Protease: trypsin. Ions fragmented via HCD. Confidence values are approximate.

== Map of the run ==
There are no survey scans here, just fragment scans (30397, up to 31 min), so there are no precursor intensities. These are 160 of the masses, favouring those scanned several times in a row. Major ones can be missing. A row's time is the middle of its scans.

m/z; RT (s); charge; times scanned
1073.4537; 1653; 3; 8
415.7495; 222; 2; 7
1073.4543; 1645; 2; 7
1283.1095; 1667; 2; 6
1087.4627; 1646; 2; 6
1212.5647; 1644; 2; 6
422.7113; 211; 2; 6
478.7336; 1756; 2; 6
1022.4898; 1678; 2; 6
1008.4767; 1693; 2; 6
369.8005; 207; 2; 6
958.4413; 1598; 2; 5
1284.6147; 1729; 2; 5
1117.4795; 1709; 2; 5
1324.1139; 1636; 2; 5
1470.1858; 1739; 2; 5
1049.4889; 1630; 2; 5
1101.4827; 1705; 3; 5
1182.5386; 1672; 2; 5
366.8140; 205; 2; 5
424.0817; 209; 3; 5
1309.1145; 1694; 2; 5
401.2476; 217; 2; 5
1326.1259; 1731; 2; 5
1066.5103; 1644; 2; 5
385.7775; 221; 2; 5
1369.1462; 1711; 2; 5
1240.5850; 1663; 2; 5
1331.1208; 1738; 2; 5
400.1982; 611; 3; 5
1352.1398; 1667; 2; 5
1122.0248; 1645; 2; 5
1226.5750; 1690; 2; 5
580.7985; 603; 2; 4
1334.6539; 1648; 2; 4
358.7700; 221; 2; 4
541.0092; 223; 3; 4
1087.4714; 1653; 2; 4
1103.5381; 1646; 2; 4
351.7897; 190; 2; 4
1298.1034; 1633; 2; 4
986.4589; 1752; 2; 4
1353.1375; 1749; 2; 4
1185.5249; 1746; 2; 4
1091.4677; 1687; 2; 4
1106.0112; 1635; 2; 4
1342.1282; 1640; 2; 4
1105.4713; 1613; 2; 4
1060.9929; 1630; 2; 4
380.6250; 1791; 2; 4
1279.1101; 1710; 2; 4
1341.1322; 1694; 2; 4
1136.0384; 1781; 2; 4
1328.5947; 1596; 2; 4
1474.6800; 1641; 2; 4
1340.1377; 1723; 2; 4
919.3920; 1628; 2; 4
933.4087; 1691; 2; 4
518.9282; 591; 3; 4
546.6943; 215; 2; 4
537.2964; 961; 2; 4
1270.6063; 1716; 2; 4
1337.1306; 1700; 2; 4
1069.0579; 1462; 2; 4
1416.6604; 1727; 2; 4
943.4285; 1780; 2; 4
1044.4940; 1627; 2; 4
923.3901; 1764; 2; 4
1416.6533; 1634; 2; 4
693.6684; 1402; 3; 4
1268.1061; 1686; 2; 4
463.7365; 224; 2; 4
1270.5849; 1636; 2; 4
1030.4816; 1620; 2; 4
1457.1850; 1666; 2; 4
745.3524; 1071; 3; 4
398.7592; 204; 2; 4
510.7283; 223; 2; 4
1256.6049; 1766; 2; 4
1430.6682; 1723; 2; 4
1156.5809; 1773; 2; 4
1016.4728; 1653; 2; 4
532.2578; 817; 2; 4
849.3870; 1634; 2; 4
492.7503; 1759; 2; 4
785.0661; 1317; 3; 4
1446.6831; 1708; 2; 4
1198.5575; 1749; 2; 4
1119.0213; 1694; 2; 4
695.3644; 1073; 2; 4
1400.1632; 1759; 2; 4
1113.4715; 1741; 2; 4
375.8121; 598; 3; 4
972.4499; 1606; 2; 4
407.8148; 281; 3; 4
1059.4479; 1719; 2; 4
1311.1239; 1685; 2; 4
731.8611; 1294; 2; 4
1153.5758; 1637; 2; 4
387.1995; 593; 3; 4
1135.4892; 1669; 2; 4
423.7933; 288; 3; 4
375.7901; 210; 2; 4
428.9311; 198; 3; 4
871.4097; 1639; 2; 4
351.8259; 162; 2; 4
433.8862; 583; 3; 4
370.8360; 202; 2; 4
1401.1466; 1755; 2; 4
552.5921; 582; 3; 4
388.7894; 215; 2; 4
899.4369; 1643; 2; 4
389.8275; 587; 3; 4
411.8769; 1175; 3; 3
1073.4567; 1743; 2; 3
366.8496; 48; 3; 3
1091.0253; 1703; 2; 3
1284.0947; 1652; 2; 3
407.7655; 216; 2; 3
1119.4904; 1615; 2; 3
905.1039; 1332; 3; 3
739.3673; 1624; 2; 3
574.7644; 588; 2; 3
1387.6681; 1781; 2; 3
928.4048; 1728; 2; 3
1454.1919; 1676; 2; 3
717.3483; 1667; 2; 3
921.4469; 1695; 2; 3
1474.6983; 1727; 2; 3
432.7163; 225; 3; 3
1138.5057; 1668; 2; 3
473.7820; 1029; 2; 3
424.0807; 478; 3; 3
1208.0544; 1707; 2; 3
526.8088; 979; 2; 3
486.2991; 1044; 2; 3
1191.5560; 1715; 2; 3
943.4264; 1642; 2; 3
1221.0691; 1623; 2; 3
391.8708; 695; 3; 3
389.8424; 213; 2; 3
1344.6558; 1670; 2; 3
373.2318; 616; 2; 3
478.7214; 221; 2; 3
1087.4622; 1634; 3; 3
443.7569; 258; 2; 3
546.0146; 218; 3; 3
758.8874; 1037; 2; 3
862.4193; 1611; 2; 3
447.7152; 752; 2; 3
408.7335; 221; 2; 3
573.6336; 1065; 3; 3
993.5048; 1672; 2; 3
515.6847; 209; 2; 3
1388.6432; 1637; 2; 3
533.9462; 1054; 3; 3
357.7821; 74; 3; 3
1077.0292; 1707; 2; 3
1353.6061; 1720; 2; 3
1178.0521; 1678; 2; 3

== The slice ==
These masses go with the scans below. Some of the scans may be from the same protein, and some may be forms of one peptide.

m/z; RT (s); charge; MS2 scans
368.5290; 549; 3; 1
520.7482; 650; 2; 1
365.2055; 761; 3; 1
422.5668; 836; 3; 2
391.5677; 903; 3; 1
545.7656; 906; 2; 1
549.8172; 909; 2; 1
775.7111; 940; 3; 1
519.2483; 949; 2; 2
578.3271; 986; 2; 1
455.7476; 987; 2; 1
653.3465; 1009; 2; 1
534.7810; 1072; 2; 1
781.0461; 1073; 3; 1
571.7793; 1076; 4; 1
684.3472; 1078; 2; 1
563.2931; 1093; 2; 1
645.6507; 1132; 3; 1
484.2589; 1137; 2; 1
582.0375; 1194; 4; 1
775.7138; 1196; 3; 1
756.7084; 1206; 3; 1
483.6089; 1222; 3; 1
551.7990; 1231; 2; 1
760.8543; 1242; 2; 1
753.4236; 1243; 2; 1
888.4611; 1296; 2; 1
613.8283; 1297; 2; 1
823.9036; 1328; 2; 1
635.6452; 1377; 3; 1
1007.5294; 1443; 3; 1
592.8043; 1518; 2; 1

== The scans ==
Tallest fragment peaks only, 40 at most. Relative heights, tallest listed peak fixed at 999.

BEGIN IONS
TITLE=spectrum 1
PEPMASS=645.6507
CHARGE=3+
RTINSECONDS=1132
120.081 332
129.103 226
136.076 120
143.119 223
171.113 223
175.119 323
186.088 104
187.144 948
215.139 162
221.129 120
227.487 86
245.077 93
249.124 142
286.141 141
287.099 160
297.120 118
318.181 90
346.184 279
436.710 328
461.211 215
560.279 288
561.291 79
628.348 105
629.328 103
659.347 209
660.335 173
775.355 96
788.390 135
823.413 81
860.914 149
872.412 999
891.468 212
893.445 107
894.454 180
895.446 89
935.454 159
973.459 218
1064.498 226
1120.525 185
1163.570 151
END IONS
Identified fragments: 175.119 [y1], 346.184 [y3], 461.211 [y4], 560.279 [y5], 659.347 [y6], 788.390 [y7], 935.454 [y8], 1064.498 [y9], 1163.570 [y10], 860.914 [y15^2+], 215.139 [b2], 872.412 [b16-NH3^2+], 187.144 [a2], 186.088 [int(GQ)], 245.077 [int(DE)], 287.099 [int(DGN)], 120.081 [imm. F]
Call: TLDEGQKVEFEVVDGNR
Confidence: 99%
Alternative assignments: n/a

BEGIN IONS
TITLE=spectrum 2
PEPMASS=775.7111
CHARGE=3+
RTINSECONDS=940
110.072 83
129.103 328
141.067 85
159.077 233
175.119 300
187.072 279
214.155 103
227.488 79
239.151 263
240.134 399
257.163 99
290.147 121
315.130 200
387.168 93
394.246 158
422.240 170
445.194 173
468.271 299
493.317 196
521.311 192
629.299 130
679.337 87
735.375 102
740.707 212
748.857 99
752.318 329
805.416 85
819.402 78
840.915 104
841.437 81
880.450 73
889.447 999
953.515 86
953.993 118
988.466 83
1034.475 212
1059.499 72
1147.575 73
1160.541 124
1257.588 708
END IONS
Identified fragments: -
Call: none found

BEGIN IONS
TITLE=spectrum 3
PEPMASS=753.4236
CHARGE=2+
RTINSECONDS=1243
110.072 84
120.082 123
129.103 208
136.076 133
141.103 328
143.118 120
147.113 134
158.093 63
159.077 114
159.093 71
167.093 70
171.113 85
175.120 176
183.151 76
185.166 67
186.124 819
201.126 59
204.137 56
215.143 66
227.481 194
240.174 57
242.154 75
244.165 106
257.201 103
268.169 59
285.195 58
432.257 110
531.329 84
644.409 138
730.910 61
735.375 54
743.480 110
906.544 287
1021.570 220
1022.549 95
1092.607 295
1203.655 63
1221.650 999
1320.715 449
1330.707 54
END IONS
Identified fragments: 175.120 [y1], 432.257 [y4], 531.329 [y5], 644.409 [y6], 743.480 [y7], 906.544 [y8], 1021.570 [y9], 1092.607 [y10], 1221.650 [y11], 1320.715 [y12], 186.124 [b1], 285.195 [b2], 158.093 [y1-NH3], 268.169 [b2-NH3], 257.201 [a2], 136.076 [imm. Y]
Call: (cam)-KVEADYVLVTVGR
Confidence: 90%
Alternative assignments: n/a

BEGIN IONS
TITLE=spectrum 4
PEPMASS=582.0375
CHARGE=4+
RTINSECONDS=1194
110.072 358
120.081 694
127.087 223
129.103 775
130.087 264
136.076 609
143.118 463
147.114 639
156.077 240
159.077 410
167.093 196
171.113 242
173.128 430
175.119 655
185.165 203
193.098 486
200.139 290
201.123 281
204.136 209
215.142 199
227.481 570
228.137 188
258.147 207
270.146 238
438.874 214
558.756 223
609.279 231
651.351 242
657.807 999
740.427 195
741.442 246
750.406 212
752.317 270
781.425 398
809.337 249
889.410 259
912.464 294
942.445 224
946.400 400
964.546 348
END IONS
Identified fragments: 175.119 [y1], 752.317 [y5], 809.337 [y6], 946.400 [y7], 558.756 [y9^2+], 609.279 [y10^2+], 657.807 [y11^2+], 438.874 [y11^3+], 781.425 [b8], 912.464 [b9], 159.077 [a2], 270.146 [int(PTA)], 110.072 [imm. H], 120.081 [imm. F]
Call: GEQKPALGMVPTAVHGFEED(cam)R
Confidence: 15%
Alternative assignments: GEQKPALGMVPTAVHGFE(cam)EDR (prob. 10%); GEQKPALGMVPTAVHGFEE(cam)DR (prob. 10%)
Same sequence; the site is what is uncertain.

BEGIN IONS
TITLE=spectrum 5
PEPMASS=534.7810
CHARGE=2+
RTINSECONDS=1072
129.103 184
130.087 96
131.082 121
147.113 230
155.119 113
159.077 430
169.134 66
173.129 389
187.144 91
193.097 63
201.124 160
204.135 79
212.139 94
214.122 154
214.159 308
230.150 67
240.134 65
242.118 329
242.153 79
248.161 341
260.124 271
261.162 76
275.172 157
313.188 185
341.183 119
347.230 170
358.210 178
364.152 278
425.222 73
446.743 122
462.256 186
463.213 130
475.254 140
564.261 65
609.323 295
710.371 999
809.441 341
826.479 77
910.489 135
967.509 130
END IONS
Identified fragments: 147.113 [y1], 248.161 [y2], 347.230 [y3], 462.256 [y4], 609.323 [y5], 710.371 [y6], 809.441 [y7], 910.489 [y8], 967.509 [y9], 159.077 [b2], 260.124 [b3], 129.103 [y1-H2O], 130.087 [y1-NH3], 230.150 [y2-H2O], 446.743 [y8-H2O^2+], 475.254 [y9-H2O^2+], 341.183 [b4-H2O], 131.082 [a2], 173.129 [int(TV-CO)], 201.124 [int(TV)], 364.152 [int(TFD)]
Call: TGTVTFDVTK
Confidence: 99%
Alternative assignments: n/a

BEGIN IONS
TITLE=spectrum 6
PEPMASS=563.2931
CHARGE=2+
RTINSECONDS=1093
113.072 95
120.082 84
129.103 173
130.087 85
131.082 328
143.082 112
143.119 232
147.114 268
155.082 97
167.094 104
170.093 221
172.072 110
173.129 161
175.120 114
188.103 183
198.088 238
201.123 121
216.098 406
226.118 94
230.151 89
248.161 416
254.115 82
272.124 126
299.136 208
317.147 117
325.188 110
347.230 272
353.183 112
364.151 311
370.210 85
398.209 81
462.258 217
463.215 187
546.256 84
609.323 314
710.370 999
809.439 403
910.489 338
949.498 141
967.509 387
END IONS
Compared with scan 5, the neutral mass is about 57.02 Da heavier. Shared peaks include scan 5's y2, y3, y4, y5, y6, y7, y8 and y9. Shifted by that mass: scan 5's b2 to 216.098, b3 to 317.147.
Identified fragments: 147.114 [y1], 248.161 [y2], 347.230 [y3], 462.258 [y4], 609.323 [y5], 710.370 [y6], 809.439 [y7], 910.489 [y8], 967.509 [y9], 216.098 [b2], 317.147 [b3], 129.103 [y1-H2O], 130.087 [y1-NH3], 230.151 [y2-H2O], 949.498 [y9-H2O], 198.088 [b2-H2O], 299.136 [b3-H2O], 398.209 [b4-H2O], 131.082 [a1], 188.103 [a2], 173.129 [int(TV-CO)], 201.123 [int(TV)], 364.151 [int(TFD)], 120.082 [imm. F]
Call: (cam)-TGTVTFDVTK
Confidence: 85%
Alternative assignments: n/a

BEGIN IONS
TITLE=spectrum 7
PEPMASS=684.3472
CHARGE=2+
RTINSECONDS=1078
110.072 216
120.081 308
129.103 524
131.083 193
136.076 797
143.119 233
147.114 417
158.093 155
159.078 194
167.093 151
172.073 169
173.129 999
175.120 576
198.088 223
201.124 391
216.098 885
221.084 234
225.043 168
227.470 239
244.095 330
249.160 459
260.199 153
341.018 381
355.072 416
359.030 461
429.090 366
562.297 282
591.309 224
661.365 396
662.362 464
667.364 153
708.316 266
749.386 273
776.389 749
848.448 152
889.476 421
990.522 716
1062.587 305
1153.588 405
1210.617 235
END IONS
Identified fragments: 147.114 [y1], 662.362 [y6], 749.386 [y7], 848.448 [y8], 129.103 [y1-H2O], 249.160 [a2], 136.076 [imm. Y]
Call: YLNEVSPALM(ox)SK
Confidence: 90%
Alternative assignments: n/a

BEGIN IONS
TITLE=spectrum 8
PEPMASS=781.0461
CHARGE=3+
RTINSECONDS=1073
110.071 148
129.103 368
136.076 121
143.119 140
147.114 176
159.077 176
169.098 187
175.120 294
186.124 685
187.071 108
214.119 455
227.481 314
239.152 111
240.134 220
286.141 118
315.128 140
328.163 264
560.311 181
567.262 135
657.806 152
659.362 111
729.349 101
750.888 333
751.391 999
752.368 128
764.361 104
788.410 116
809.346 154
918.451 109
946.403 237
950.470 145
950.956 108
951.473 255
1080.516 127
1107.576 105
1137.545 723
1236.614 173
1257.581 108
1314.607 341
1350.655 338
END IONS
Identified fragments: 175.120 [y1], 809.346 [y6], 946.403 [y7], 1314.607 [y11], 657.806 [y11^2+], 187.071 [b2], 315.128 [b3], 159.077 [a2], 110.071 [imm. H]
Call: GEQKPALGM(ox)VPTAVHGFEED(cam)R
Confidence: 15%
Alternative assignments: GEQKPALGM(ox)VPTAVHGFE(cam)EDR (prob. 10%); GEQKPALGM(ox)VPTAVHGFEE(cam)DR (prob. 10%)
Same sequence; the site is what is uncertain.

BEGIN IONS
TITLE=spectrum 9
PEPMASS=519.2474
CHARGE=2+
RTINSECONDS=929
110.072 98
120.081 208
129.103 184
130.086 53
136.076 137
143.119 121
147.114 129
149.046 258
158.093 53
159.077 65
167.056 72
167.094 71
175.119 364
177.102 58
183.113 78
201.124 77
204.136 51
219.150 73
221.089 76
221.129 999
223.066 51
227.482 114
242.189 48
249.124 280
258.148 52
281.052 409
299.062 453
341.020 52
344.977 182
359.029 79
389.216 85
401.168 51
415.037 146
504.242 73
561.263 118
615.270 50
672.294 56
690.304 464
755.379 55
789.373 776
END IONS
Identified fragments: 175.119 [y1], 389.216 [y3], 561.263 [y4], 690.304 [y5], 789.373 [y6], 249.124 [b2], 158.093 [y1-NH3], 672.294 [y5-H2O], 221.129 [a2], 401.168 [int(VED(cam))], 120.081 [imm. F]
Call: TFVED(cam)VDR
Confidence: 45%
Alternative assignments: TFVE(cam)DVDR (prob. 25%)
Same sequence; the site is what is uncertain.

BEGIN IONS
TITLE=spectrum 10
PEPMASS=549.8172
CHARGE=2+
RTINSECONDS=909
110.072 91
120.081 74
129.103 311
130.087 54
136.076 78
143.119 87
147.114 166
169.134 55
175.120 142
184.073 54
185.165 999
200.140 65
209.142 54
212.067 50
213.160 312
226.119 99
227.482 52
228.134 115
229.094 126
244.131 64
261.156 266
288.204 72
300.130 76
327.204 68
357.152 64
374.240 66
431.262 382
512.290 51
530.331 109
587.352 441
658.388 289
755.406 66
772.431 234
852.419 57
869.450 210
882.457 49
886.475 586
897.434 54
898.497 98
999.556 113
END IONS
Identified fragments: 147.114 [y1], 261.156 [y2], 374.240 [y3], 431.262 [y4], 530.331 [y5], 587.352 [y6], 658.388 [y7], 772.431 [y8], 886.475 [y9], 999.556 [y10], 213.160 [b2], 327.204 [b3], 512.290 [b5], 129.103 [y1-H2O], 130.087 [y1-NH3], 244.131 [y2-NH3], 755.406 [y8-NH3], 869.450 [y9-NH3], 185.165 [a2], 200.140 [int(LN-CO)], 228.134 [int(LN)], 229.094 [int(NN)], 300.130 [int(NNA)], 357.152 [int(NNAG)]
Call: VLNNAGVGLNK
Confidence: 99%
Alternative assignments: n/a

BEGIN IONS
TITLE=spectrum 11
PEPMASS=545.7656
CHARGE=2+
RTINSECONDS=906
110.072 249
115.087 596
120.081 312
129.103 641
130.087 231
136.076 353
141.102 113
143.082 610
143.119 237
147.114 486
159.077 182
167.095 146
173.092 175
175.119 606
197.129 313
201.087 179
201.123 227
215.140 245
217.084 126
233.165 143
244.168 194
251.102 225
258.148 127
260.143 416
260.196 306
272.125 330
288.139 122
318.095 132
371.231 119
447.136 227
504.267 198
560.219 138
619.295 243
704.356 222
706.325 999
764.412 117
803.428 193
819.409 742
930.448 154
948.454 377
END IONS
Identified fragments: 147.114 [y1], 260.196 [y2], 504.267 [y4], 619.295 [y5], 706.325 [y6], 819.409 [y7], 948.454 [y8], 143.082 [b2], 272.125 [b3], 129.103 [y1-H2O], 130.087 [y1-NH3], 371.231 [y3-H2O], 930.448 [y8-H2O], 115.087 [a2], 173.092 [int(AE-CO)], 201.087 [int(AE)], 201.123 [int(LS)], 318.095 [int(SDD)], 447.136 [int(SDDE)]
Call: AAELSDDELK
Confidence: 99%
Alternative assignments: n/a

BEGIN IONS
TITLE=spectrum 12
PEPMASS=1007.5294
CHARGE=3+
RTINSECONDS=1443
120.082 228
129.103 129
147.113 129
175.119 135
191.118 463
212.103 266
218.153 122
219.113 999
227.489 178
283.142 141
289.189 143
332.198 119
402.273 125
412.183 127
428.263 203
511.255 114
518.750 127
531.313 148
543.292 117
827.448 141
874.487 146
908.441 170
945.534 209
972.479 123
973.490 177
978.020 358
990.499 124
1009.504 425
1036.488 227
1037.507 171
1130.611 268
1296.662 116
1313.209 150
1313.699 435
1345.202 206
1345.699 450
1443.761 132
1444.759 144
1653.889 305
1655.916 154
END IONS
Identified fragments: 147.113 [y1], 218.153 [y2], 289.189 [y3], 402.273 [y4], 531.313 [y5], 874.487 [y8], 945.534 [y9], 1130.611 [y11], 1443.761 [y15], 1653.889 [y17], 827.448 [y17^2+], 1296.662 [y25^2+], 1345.202 [y26^2+], 219.113 [b2], 332.198 [b3], 543.292 [b5], 129.103 [y1-H2O], 191.118 [a2], 212.103 [int(PN)], 283.142 [int(PNA)], 412.183 [int(PNAE)], 511.255 [int(PNAEV)], 120.082 [imm. F], 1345.699 [y26^2+ iso1], 1444.759 [y15 iso1]
Call: FALPNAEVM(ox)IHQPLGGAQGQATEIEIAAK
Confidence: 90%
Alternative assignments: n/a

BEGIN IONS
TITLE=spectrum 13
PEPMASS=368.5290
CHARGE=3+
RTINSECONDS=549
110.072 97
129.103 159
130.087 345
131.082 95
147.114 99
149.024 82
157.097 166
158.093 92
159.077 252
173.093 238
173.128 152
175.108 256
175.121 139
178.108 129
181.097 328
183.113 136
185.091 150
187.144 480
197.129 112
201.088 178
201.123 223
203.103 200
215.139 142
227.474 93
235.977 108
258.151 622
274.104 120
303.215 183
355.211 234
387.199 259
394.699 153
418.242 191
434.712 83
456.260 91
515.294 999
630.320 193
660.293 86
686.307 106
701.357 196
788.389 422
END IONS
Identified fragments: 147.114 [y1], 303.215 [y2], 418.242 [y3], 515.294 [y4], 258.151 [y4^2+], 630.320 [y5], 701.357 [y6], 788.389 [y7], 394.699 [y7^2+], 203.103 [b2], 129.103 [y1-H2O], 130.087 [y1-NH3], 185.091 [b2-H2O], 175.108 [a2], 131.082 [int(SA-CO)], 159.077 [int(SA)], 173.128 [int(LS-CO)], 183.113 [int(LS-H2O)], 187.144 [int(TL-CO)], 197.129 [int(TL-H2O)], 201.123 [int(LS)], 215.139 [int(TL)], 274.104 [int(SAD)]
Call: TTLSADPDRK
Confidence: 99%
Alternative assignments: n/a

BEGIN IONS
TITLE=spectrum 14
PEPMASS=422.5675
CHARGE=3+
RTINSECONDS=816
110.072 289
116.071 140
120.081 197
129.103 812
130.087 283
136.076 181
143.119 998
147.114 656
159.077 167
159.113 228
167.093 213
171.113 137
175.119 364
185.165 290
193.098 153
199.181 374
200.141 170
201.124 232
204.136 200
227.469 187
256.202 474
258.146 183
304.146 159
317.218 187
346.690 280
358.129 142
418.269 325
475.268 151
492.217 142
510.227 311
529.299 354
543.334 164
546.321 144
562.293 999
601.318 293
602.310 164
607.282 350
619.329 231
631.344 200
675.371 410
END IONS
Identified fragments: 147.114 [y1], 317.218 [y3], 159.113 [y3^2+], 418.269 [y4], 546.321 [y5], 510.227 [b4], 607.282 [b5], 304.146 [b5^2+], 129.103 [y1-H2O], 130.087 [y1-NH3], 201.124 [y4-NH3^2+], 529.299 [y5-NH3], 492.217 [b4-H2O], 110.072 [imm. H]
Call: SVH(cam)EPLQTGIK
Confidence: 30%
Alternative assignments: (cam)-SVHEPLQTGIK (prob. 25%); SVHE(cam)PLQTGIK (prob. 20%)
Same sequence; the site is what is uncertain.

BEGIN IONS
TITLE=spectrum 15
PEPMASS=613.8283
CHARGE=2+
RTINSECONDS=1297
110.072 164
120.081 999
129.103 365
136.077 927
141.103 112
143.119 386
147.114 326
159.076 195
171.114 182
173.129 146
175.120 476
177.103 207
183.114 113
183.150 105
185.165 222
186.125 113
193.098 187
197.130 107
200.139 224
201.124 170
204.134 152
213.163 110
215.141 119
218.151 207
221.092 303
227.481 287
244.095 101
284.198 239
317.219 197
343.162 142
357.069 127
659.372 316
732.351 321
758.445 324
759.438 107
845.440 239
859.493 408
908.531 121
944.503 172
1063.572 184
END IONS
Identified fragments: 147.114 [y1], 218.151 [y2], 317.219 [y3], 659.372 [y6], 758.445 [y7], 859.493 [y8], 1063.572 [y10], 221.092 [b2], 129.103 [y1-H2O], 200.139 [y2-H2O], 201.124 [y2-NH3], 193.098 [a2], 143.119 [int(VA-CO)], 171.114 [int(VA)], 244.095 [int(EN)], 343.162 [int(VEN)], 120.081 [imm. F], 136.077 [imm. Y]
Call: YGFTVENVVAK
Confidence: 99%
Alternative assignments: n/a

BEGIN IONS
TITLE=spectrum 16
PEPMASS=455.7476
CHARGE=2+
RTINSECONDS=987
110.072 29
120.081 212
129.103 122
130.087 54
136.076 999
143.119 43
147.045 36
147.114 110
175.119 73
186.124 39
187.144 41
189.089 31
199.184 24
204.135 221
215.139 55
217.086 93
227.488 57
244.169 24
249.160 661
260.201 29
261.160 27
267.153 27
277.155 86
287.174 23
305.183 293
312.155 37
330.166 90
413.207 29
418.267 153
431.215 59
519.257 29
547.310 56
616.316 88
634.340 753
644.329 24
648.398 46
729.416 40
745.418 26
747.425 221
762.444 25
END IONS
Identified fragments: 147.114 [y1], 204.135 [y2], 305.183 [y3], 418.267 [y4], 547.310 [y5], 634.340 [y6], 747.425 [y7], 277.155 [b2], 129.103 [y1-H2O], 130.087 [y1-NH3], 186.124 [y2-H2O], 287.174 [y3-H2O], 729.416 [y7-H2O], 249.160 [a2], 187.144 [int(LT-CO)], 215.139 [int(LT)], 312.155 [int(LSE-H2O)], 330.166 [int(LSE)], 431.215 [int(SELT)], 136.076 [imm. Y]
Call: YLSELTGK
Confidence: 99%
Alternative assignments: n/a

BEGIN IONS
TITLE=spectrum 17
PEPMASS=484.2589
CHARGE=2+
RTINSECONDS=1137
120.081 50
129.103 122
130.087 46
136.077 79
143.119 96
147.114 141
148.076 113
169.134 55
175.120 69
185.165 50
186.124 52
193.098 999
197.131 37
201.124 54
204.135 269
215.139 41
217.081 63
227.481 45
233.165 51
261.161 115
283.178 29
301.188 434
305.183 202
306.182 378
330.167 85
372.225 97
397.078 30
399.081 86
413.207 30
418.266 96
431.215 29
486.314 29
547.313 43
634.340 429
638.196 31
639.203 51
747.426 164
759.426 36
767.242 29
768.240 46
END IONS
Against scan 16, the neutral mass is about 57.02 Da heavier. The peaks in common include scan 16's y1, y2, y3, y4, y5, y6 and y7.
Identified fragments: 147.114 [y1], 204.135 [y2], 305.183 [y3], 418.266 [y4], 547.313 [y5], 634.340 [y6], 747.426 [y7], 129.103 [y1-H2O], 130.087 [y1-NH3], 186.124 [y2-H2O], 201.124 [y4-NH3^2+], 193.098 [a1], 306.182 [a2], 197.131 [int(LT-H2O)], 215.139 [int(LT)], 217.081 [int(SE)], 330.167 [int(LSE)], 431.215 [int(SELT)], 136.077 [imm. Y]
Call: (cam)-YLSELTGK
Confidence: 90%
Alternative assignments: n/a

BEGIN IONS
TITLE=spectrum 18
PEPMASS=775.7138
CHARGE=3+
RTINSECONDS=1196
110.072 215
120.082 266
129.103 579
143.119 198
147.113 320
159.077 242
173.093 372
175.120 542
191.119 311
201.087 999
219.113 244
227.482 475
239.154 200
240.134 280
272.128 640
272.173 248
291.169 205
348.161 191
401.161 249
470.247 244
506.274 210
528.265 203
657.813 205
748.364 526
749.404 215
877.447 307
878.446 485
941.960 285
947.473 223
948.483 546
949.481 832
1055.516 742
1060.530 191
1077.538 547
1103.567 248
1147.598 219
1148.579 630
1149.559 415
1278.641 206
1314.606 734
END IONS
Identified fragments: 175.120 [y1], 1314.606 [y11], 657.813 [y11^2+], 941.960 [y17^2+], 506.274 [b10^2+], 159.077 [a2], 110.072 [imm. H], 120.082 [imm. F]
Call: GEQKPALGMVPTAVH(cam)GFEEDR
Confidence: 10%
Alternative assignments: GEQKPALGMVPTAVHGFEED(cam)R (prob. 10%); GEQKPALGMVPTAVHGFE(cam)EDR (prob. 5%); GEQKPALGMVPTAVHGFEE(cam)DR (prob. 5%)
Same sequence; the site is what is uncertain.

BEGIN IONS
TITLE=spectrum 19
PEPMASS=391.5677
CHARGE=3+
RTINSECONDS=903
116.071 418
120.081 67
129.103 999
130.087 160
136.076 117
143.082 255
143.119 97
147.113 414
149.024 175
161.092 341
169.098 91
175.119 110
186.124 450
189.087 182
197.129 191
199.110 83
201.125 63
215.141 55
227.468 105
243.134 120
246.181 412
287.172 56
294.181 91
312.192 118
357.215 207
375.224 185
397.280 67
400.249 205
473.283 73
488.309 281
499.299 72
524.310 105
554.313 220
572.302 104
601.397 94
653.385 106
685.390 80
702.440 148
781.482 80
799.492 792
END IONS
Identified fragments: 147.113 [y1], 246.181 [y2], 375.224 [y3], 488.309 [y4], 601.397 [y5], 702.440 [y6], 799.492 [y7], 400.249 [y7^2+], 189.087 [b2], 572.302 [b6], 685.390 [b7], 129.103 [y1-H2O], 130.087 [y1-NH3], 357.215 [y3-H2O], 781.482 [y7-H2O], 161.092 [a2], 186.124 [int(GK)], 197.129 [int(TL-H2O)], 199.110 [int(PT)], 215.141 [int(TL)], 243.134 [int(IE)], 287.172 [int(TGK)], 294.181 [int(PTL-H2O)], 312.192 [int(PTL)], 653.385 [int(PTLIEV)]
Call: STGKPTLIEVK
Confidence: 99%
Alternative assignments: n/a

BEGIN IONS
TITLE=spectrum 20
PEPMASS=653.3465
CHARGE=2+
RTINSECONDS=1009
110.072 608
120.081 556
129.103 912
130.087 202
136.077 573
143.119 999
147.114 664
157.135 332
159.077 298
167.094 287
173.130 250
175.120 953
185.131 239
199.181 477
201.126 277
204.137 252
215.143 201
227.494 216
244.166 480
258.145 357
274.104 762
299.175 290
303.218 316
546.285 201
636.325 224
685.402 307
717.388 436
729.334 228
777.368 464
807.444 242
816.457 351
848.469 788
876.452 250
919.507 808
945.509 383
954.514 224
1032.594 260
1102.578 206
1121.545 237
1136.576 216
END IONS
Identified fragments: 147.114 [y1], 204.137 [y2], 685.402 [y6], 848.469 [y7], 919.507 [y8], 1032.594 [y9], 274.104 [b3], 1102.578 [b10], 129.103 [y1-H2O], 130.087 [y1-NH3], 136.077 [imm. Y]
Call: SGELAYLRPDGK
Confidence: 99%
Alternative assignments: n/a

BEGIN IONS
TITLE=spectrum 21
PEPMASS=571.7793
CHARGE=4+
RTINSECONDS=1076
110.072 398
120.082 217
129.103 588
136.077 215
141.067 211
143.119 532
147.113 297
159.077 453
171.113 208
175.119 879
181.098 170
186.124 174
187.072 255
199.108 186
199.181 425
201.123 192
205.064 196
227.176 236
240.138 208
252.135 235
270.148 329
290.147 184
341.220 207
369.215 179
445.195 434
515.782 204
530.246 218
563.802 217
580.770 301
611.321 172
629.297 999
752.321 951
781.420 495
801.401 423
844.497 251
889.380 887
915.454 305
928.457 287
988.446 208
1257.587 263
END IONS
Identified fragments: 175.119 [y1], 290.147 [y2], 752.321 [y6], 889.380 [y7], 445.195 [y7^2+], 988.446 [y8], 530.246 [y9^2+], 580.770 [y10^2+], 1257.587 [y11], 629.297 [y11^2+], 187.072 [b2], 611.321 [b6], 781.420 [b8], 928.457 [b9], 159.077 [a2], 143.119 [int(LG-CO)], 171.113 [int(LG)], 181.098 [int(PT-H2O)], 199.108 [int(PT)], 205.064 [int(GM(ox))], 369.215 [int(VPTA)], 110.072 [imm. H], 120.082 [imm. F]
Call: GEQKPALGM(ox)VPTAVHGFEEDR
Confidence: 99%
Alternative assignments: n/a

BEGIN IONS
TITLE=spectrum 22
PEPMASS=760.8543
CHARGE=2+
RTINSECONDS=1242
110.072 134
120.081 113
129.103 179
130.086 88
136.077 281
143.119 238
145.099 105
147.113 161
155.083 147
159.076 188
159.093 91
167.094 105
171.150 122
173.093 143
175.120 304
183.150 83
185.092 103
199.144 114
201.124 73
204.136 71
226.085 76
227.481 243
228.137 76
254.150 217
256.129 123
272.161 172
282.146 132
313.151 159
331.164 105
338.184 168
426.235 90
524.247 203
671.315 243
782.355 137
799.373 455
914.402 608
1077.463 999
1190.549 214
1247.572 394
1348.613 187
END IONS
Identified fragments: 175.120 [y1], 338.184 [y2], 524.247 [y4], 671.315 [y5], 799.373 [y6], 914.402 [y7], 1077.463 [y8], 1190.549 [y9], 1247.572 [y10], 1348.613 [y11], 173.093 [b2], 331.164 [b4], 782.355 [y6-NH3], 155.083 [b2-H2O], 256.129 [b3-H2O], 313.151 [b4-H2O], 426.235 [b5-H2O], 145.099 [a2], 159.076 [int(TG)], 254.150 [int(TGL-H2O)], 272.161 [int(TGL)], 120.081 [imm. F], 136.077 [imm. Y]
Call: ATTGLYDQFGEYR
Confidence: 99%
Alternative assignments: n/a

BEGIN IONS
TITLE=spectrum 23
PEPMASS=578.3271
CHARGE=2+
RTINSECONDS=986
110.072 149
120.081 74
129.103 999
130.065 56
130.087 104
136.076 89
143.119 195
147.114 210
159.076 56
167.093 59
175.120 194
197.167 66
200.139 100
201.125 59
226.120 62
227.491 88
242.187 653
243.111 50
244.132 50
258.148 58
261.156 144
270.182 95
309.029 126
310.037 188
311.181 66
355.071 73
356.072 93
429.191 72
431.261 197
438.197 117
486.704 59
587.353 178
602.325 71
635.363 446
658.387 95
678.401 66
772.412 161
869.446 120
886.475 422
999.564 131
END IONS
Compared with scan 10, this peptide measures about 57.02 Da heavier. Recurring here: scan 10's y1, y2, y4, y6, y7, y9 and y10. Shifted by that mass: that scan's b2 to 270.182.
Identified fragments: 147.114 [y1], 261.156 [y2], 431.261 [y4], 587.353 [y6], 658.387 [y7], 886.475 [y9], 999.564 [y10], 270.182 [b2], 130.087 [y1-NH3], 244.132 [y2-NH3], 869.446 [y9-NH3], 129.103 [a1], 242.187 [a2], 243.111 [int(NAG)]
Call: (cam)-VLNNAGVGLNK
Confidence: 85%
Alternative assignments: n/a

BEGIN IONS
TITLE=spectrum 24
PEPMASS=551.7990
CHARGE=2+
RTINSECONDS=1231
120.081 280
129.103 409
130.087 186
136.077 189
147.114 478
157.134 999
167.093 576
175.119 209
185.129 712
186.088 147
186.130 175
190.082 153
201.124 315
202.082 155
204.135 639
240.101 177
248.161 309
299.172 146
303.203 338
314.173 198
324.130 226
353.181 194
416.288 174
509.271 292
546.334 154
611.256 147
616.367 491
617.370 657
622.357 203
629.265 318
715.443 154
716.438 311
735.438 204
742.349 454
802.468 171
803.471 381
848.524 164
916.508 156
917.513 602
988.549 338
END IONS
Identified fragments: 147.114 [y1], 248.161 [y2], 324.130 [b2], 629.265 [b5], 742.349 [b6], 129.103 [y1-H2O], 130.087 [y1-NH3], 611.256 [b5-H2O], 167.093 [a1], 120.081 [imm. F]
Call: (cam)-HEFSALLTK
Confidence: 45%
Alternative assignments: HE(cam)FSALLTK (prob. 15%); H(cam)EFSALLTK (prob. 15%)
Same sequence; the site is what is uncertain.

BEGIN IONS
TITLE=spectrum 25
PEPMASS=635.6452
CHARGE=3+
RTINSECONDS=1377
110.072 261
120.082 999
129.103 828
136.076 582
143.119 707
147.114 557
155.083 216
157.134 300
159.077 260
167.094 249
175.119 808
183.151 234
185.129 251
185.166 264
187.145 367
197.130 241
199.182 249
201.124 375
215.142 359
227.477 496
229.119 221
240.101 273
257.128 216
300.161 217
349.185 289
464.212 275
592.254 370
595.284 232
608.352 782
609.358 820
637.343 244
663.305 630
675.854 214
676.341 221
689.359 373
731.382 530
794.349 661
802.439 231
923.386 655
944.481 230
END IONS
Identified fragments: 175.119 [y1], 349.185 [y3], 464.212 [y4], 663.305 [y6], 794.349 [y7], 923.386 [y8], 257.128 [b3], 240.101 [b3-NH3], 595.284 [b8-NH3]
Call: AANAGGVAVSALEMAQDSSR
Confidence: 90%
Alternative assignments: n/a

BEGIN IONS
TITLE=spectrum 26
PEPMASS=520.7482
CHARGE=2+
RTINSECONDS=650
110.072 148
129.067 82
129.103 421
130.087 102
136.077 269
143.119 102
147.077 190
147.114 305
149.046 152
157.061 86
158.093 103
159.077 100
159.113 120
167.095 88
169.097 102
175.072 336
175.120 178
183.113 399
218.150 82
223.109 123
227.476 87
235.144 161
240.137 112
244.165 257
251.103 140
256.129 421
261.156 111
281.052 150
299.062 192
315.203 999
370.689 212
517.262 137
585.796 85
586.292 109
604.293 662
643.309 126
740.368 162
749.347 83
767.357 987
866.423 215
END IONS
Identified fragments: 147.114 [y1], 218.150 [y2], 315.203 [y3], 517.262 [y5], 604.293 [y6], 767.357 [y7], 866.423 [y8], 175.072 [b2], 129.103 [y1-H2O], 130.087 [y1-NH3], 749.347 [y7-H2O], 157.061 [b2-H2O], 256.129 [b3-H2O], 147.077 [a2], 169.097 [int(PA)], 223.109 [int(YS-CO)], 251.103 [int(YS)], 136.077 [imm. Y]
Call: SSVYSSDPAK
Confidence: 99%
Alternative assignments: n/a

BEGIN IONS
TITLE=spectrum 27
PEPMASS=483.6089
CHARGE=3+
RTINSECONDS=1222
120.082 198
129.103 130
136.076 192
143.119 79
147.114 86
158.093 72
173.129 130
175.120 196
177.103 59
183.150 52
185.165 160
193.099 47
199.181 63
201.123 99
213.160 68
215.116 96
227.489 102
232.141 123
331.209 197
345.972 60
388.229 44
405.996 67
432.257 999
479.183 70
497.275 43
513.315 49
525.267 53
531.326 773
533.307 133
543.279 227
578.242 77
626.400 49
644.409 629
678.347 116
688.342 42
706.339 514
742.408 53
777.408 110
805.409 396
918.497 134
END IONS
Relative to scan 3, this peptide measures about 57.03 Da lighter. The peaks in common include scan 3's y1, y4, y5 and y6.
Identified fragments: 175.120 [y1], 232.141 [y2], 331.209 [y3], 432.257 [y4], 531.326 [y5], 644.409 [y6], 543.279 [b5], 706.339 [b6], 805.409 [b7], 918.497 [b8], 158.093 [y1-NH3], 215.116 [y2-NH3], 513.315 [y5-H2O], 626.400 [y6-H2O], 525.267 [b5-H2O], 678.347 [a6], 173.129 [int(VT-CO)], 185.165 [int(VL-CO)], 201.123 [int(VT)], 213.160 [int(VL)], 136.076 [imm. Y]
Call: KVEADYVLVTVGR
Confidence: 99%
Alternative assignments: n/a

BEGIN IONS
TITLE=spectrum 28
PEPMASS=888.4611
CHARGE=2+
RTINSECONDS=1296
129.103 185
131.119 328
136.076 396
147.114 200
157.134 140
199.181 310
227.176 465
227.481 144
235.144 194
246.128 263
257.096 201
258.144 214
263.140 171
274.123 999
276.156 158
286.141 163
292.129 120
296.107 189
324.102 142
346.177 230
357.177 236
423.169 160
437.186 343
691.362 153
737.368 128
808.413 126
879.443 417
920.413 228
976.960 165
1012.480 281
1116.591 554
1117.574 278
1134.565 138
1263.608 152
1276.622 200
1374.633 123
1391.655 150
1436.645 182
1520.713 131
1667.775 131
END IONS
Identified fragments: 147.114 [y1], 691.362 [y6], 1116.591 [y10], 1276.622 [y11], 1436.645 [y12], 227.176 [b2], 129.103 [y1-H2O], 258.144 [y2-NH3], 199.181 [a2], 879.443 [precursor-H2O^2+], 357.177 [int(VEQ)]
Call: ILIC(cam)C(cam)PTNITSVEQK
Confidence: 90%
Alternative assignments: n/a

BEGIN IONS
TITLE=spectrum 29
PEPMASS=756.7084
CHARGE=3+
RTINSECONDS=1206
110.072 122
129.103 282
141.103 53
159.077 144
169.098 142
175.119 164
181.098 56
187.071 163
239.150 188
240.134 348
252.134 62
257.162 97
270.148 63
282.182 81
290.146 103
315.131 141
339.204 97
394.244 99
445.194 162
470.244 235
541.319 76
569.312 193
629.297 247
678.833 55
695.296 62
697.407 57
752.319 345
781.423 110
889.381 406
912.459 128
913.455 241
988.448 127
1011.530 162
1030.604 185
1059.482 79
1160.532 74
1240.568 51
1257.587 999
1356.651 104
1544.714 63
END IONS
Relative to scan 21, the neutral mass is about 15.98 Da lighter. Shared peaks include that scan's y1, y2, y6, y7, y7^2+, y8, y11 and y11^2+. Moved by the same mass: that scan's b9 to 912.459.
Identified fragments: 175.119 [y1], 290.146 [y2], 695.296 [y5], 752.319 [y6], 889.381 [y7], 445.194 [y7^2+], 988.448 [y8], 1059.482 [y9], 1160.532 [y10], 1257.587 [y11], 629.297 [y11^2+], 1356.651 [y12], 678.833 [y12^2+], 1544.714 [y14], 913.455 [y17^2+], 187.071 [b2], 315.131 [b3], 781.423 [b8], 912.459 [b9], 1011.530 [b10], 1240.568 [y11-NH3], 159.077 [a2], 141.103 [int(PA-CO)], 169.098 [int(PA)], 257.162 [int(QK)], 282.182 [int(PAL)], 339.204 [int(PALG)], 470.244 [int(PALGM)], 569.312 [int(PALGMV)], 110.072 [imm. H]
Call: GEQKPALGMVPTAVHGFEEDR
Confidence: 99%
Alternative assignments: n/a

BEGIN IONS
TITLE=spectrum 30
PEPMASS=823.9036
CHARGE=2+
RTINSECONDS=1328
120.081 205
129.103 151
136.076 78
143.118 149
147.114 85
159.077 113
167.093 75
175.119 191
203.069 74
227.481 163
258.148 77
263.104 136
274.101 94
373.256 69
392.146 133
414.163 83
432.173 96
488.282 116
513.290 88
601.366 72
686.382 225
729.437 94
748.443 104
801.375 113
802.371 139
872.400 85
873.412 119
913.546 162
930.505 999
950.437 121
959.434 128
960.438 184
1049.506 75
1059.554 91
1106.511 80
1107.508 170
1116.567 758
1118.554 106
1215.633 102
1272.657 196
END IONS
Identified fragments: 175.119 [y1], 373.256 [y3], 488.282 [y4], 686.382 [y6], 930.505 [y8], 1059.554 [y9], 1116.567 [y10], 1215.633 [y11], 1272.657 [y12], 203.069 [b2], 274.101 [b3], 432.173 [b5], 414.163 [b5-H2O], 159.077 [int(TG)], 120.081 [imm. F]
Call: SDATGVGQ(deam)PFPTDVVR
Confidence: 99%
Alternative assignments: n/a

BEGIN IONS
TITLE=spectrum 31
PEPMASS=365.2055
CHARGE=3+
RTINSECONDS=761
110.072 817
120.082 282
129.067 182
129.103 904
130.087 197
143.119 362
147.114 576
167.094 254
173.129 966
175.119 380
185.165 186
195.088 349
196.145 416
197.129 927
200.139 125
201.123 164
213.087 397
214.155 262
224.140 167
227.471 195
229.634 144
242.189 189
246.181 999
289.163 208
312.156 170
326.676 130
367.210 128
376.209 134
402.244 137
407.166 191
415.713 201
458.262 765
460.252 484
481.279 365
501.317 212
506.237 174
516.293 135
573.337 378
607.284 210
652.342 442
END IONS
Identified fragments: 147.114 [y1], 246.181 [y2], 458.262 [y4], 229.634 [y4^2+], 652.342 [y6], 326.676 [y6^2+], 376.209 [y7^2+], 129.103 [y1-H2O], 130.087 [y1-NH3], 224.140 [b2-H2O], 481.279 [b5-H2O], 415.713 [b8-H2O^2+], 214.155 [a2], 312.156 [int(PDV)], 407.166 [int(GHPD)], 110.072 [imm. H]
Call: QITVGHPDVK
Confidence: 99%
Alternative assignments: n/a

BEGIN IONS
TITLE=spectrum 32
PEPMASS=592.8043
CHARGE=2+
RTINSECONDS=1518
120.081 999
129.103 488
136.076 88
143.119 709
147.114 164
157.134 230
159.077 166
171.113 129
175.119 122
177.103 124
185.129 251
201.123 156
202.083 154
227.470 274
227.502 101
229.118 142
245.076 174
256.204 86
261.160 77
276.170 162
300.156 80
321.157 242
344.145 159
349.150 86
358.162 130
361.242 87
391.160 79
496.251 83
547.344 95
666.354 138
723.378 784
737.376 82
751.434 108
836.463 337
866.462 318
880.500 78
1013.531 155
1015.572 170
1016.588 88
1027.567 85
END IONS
Identified fragments: 175.119 [y1], 496.251 [y4], 666.354 [y6], 723.378 [y7], 836.463 [y8], 202.083 [b3], 349.150 [b4], 321.157 [a4], 120.081 [imm. F]
Call: SGGFLGGLFSSR
Confidence: 95%
Alternative assignments: n/a

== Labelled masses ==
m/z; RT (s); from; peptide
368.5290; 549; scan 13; TTLSADPDRK
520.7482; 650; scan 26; SSVYSSDPAK
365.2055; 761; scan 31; QITVGHPDVK
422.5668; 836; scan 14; SVH(cam)EPLQTGIK (only a guess)
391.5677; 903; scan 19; STGKPTLIEVK
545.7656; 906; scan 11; AAELSDDELK
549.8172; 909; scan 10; VLNNAGVGLNK
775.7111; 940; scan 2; unknown
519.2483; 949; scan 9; TFVED(cam)VDR (only a guess)
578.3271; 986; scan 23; (cam)-VLNNAGVGLNK
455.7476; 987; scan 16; YLSELTGK
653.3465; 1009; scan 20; SGELAYLRPDGK
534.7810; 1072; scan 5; TGTVTFDVTK
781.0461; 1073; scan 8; GEQKPALGM(ox)VPTAVHGFEED(cam)R (only a guess)
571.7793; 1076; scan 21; GEQKPALGM(ox)VPTAVHGFEEDR
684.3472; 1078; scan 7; YLNEVSPALM(ox)SK
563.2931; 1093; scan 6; (cam)-TGTVTFDVTK
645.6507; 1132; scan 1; TLDEGQKVEFEVVDGNR
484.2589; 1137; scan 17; (cam)-YLSELTGK
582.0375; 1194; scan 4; GEQKPALGMVPTAVHGFEED(cam)R (only a guess)
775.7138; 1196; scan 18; GEQKPALGMVPTAVH(cam)GFEEDR (only a guess)
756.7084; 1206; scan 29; GEQKPALGMVPTAVHGFEEDR
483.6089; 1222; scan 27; KVEADYVLVTVGR
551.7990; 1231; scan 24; (cam)-HEFSALLTK (only a guess)
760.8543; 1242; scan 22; ATTGLYDQFGEYR
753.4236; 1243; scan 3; (cam)-KVEADYVLVTVGR
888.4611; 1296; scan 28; ILIC(cam)C(cam)PTNITSVEQK
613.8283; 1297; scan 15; YGFTVENVVAK
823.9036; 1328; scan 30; SDATGVGQ(deam)PFPTDVVR
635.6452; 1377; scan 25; AANAGGVAVSALEMAQDSSR
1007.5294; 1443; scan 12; FALPNAEVM(ox)IHQPLGGAQGQATEIEIAAK
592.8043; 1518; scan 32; SGGFLGGLFSSR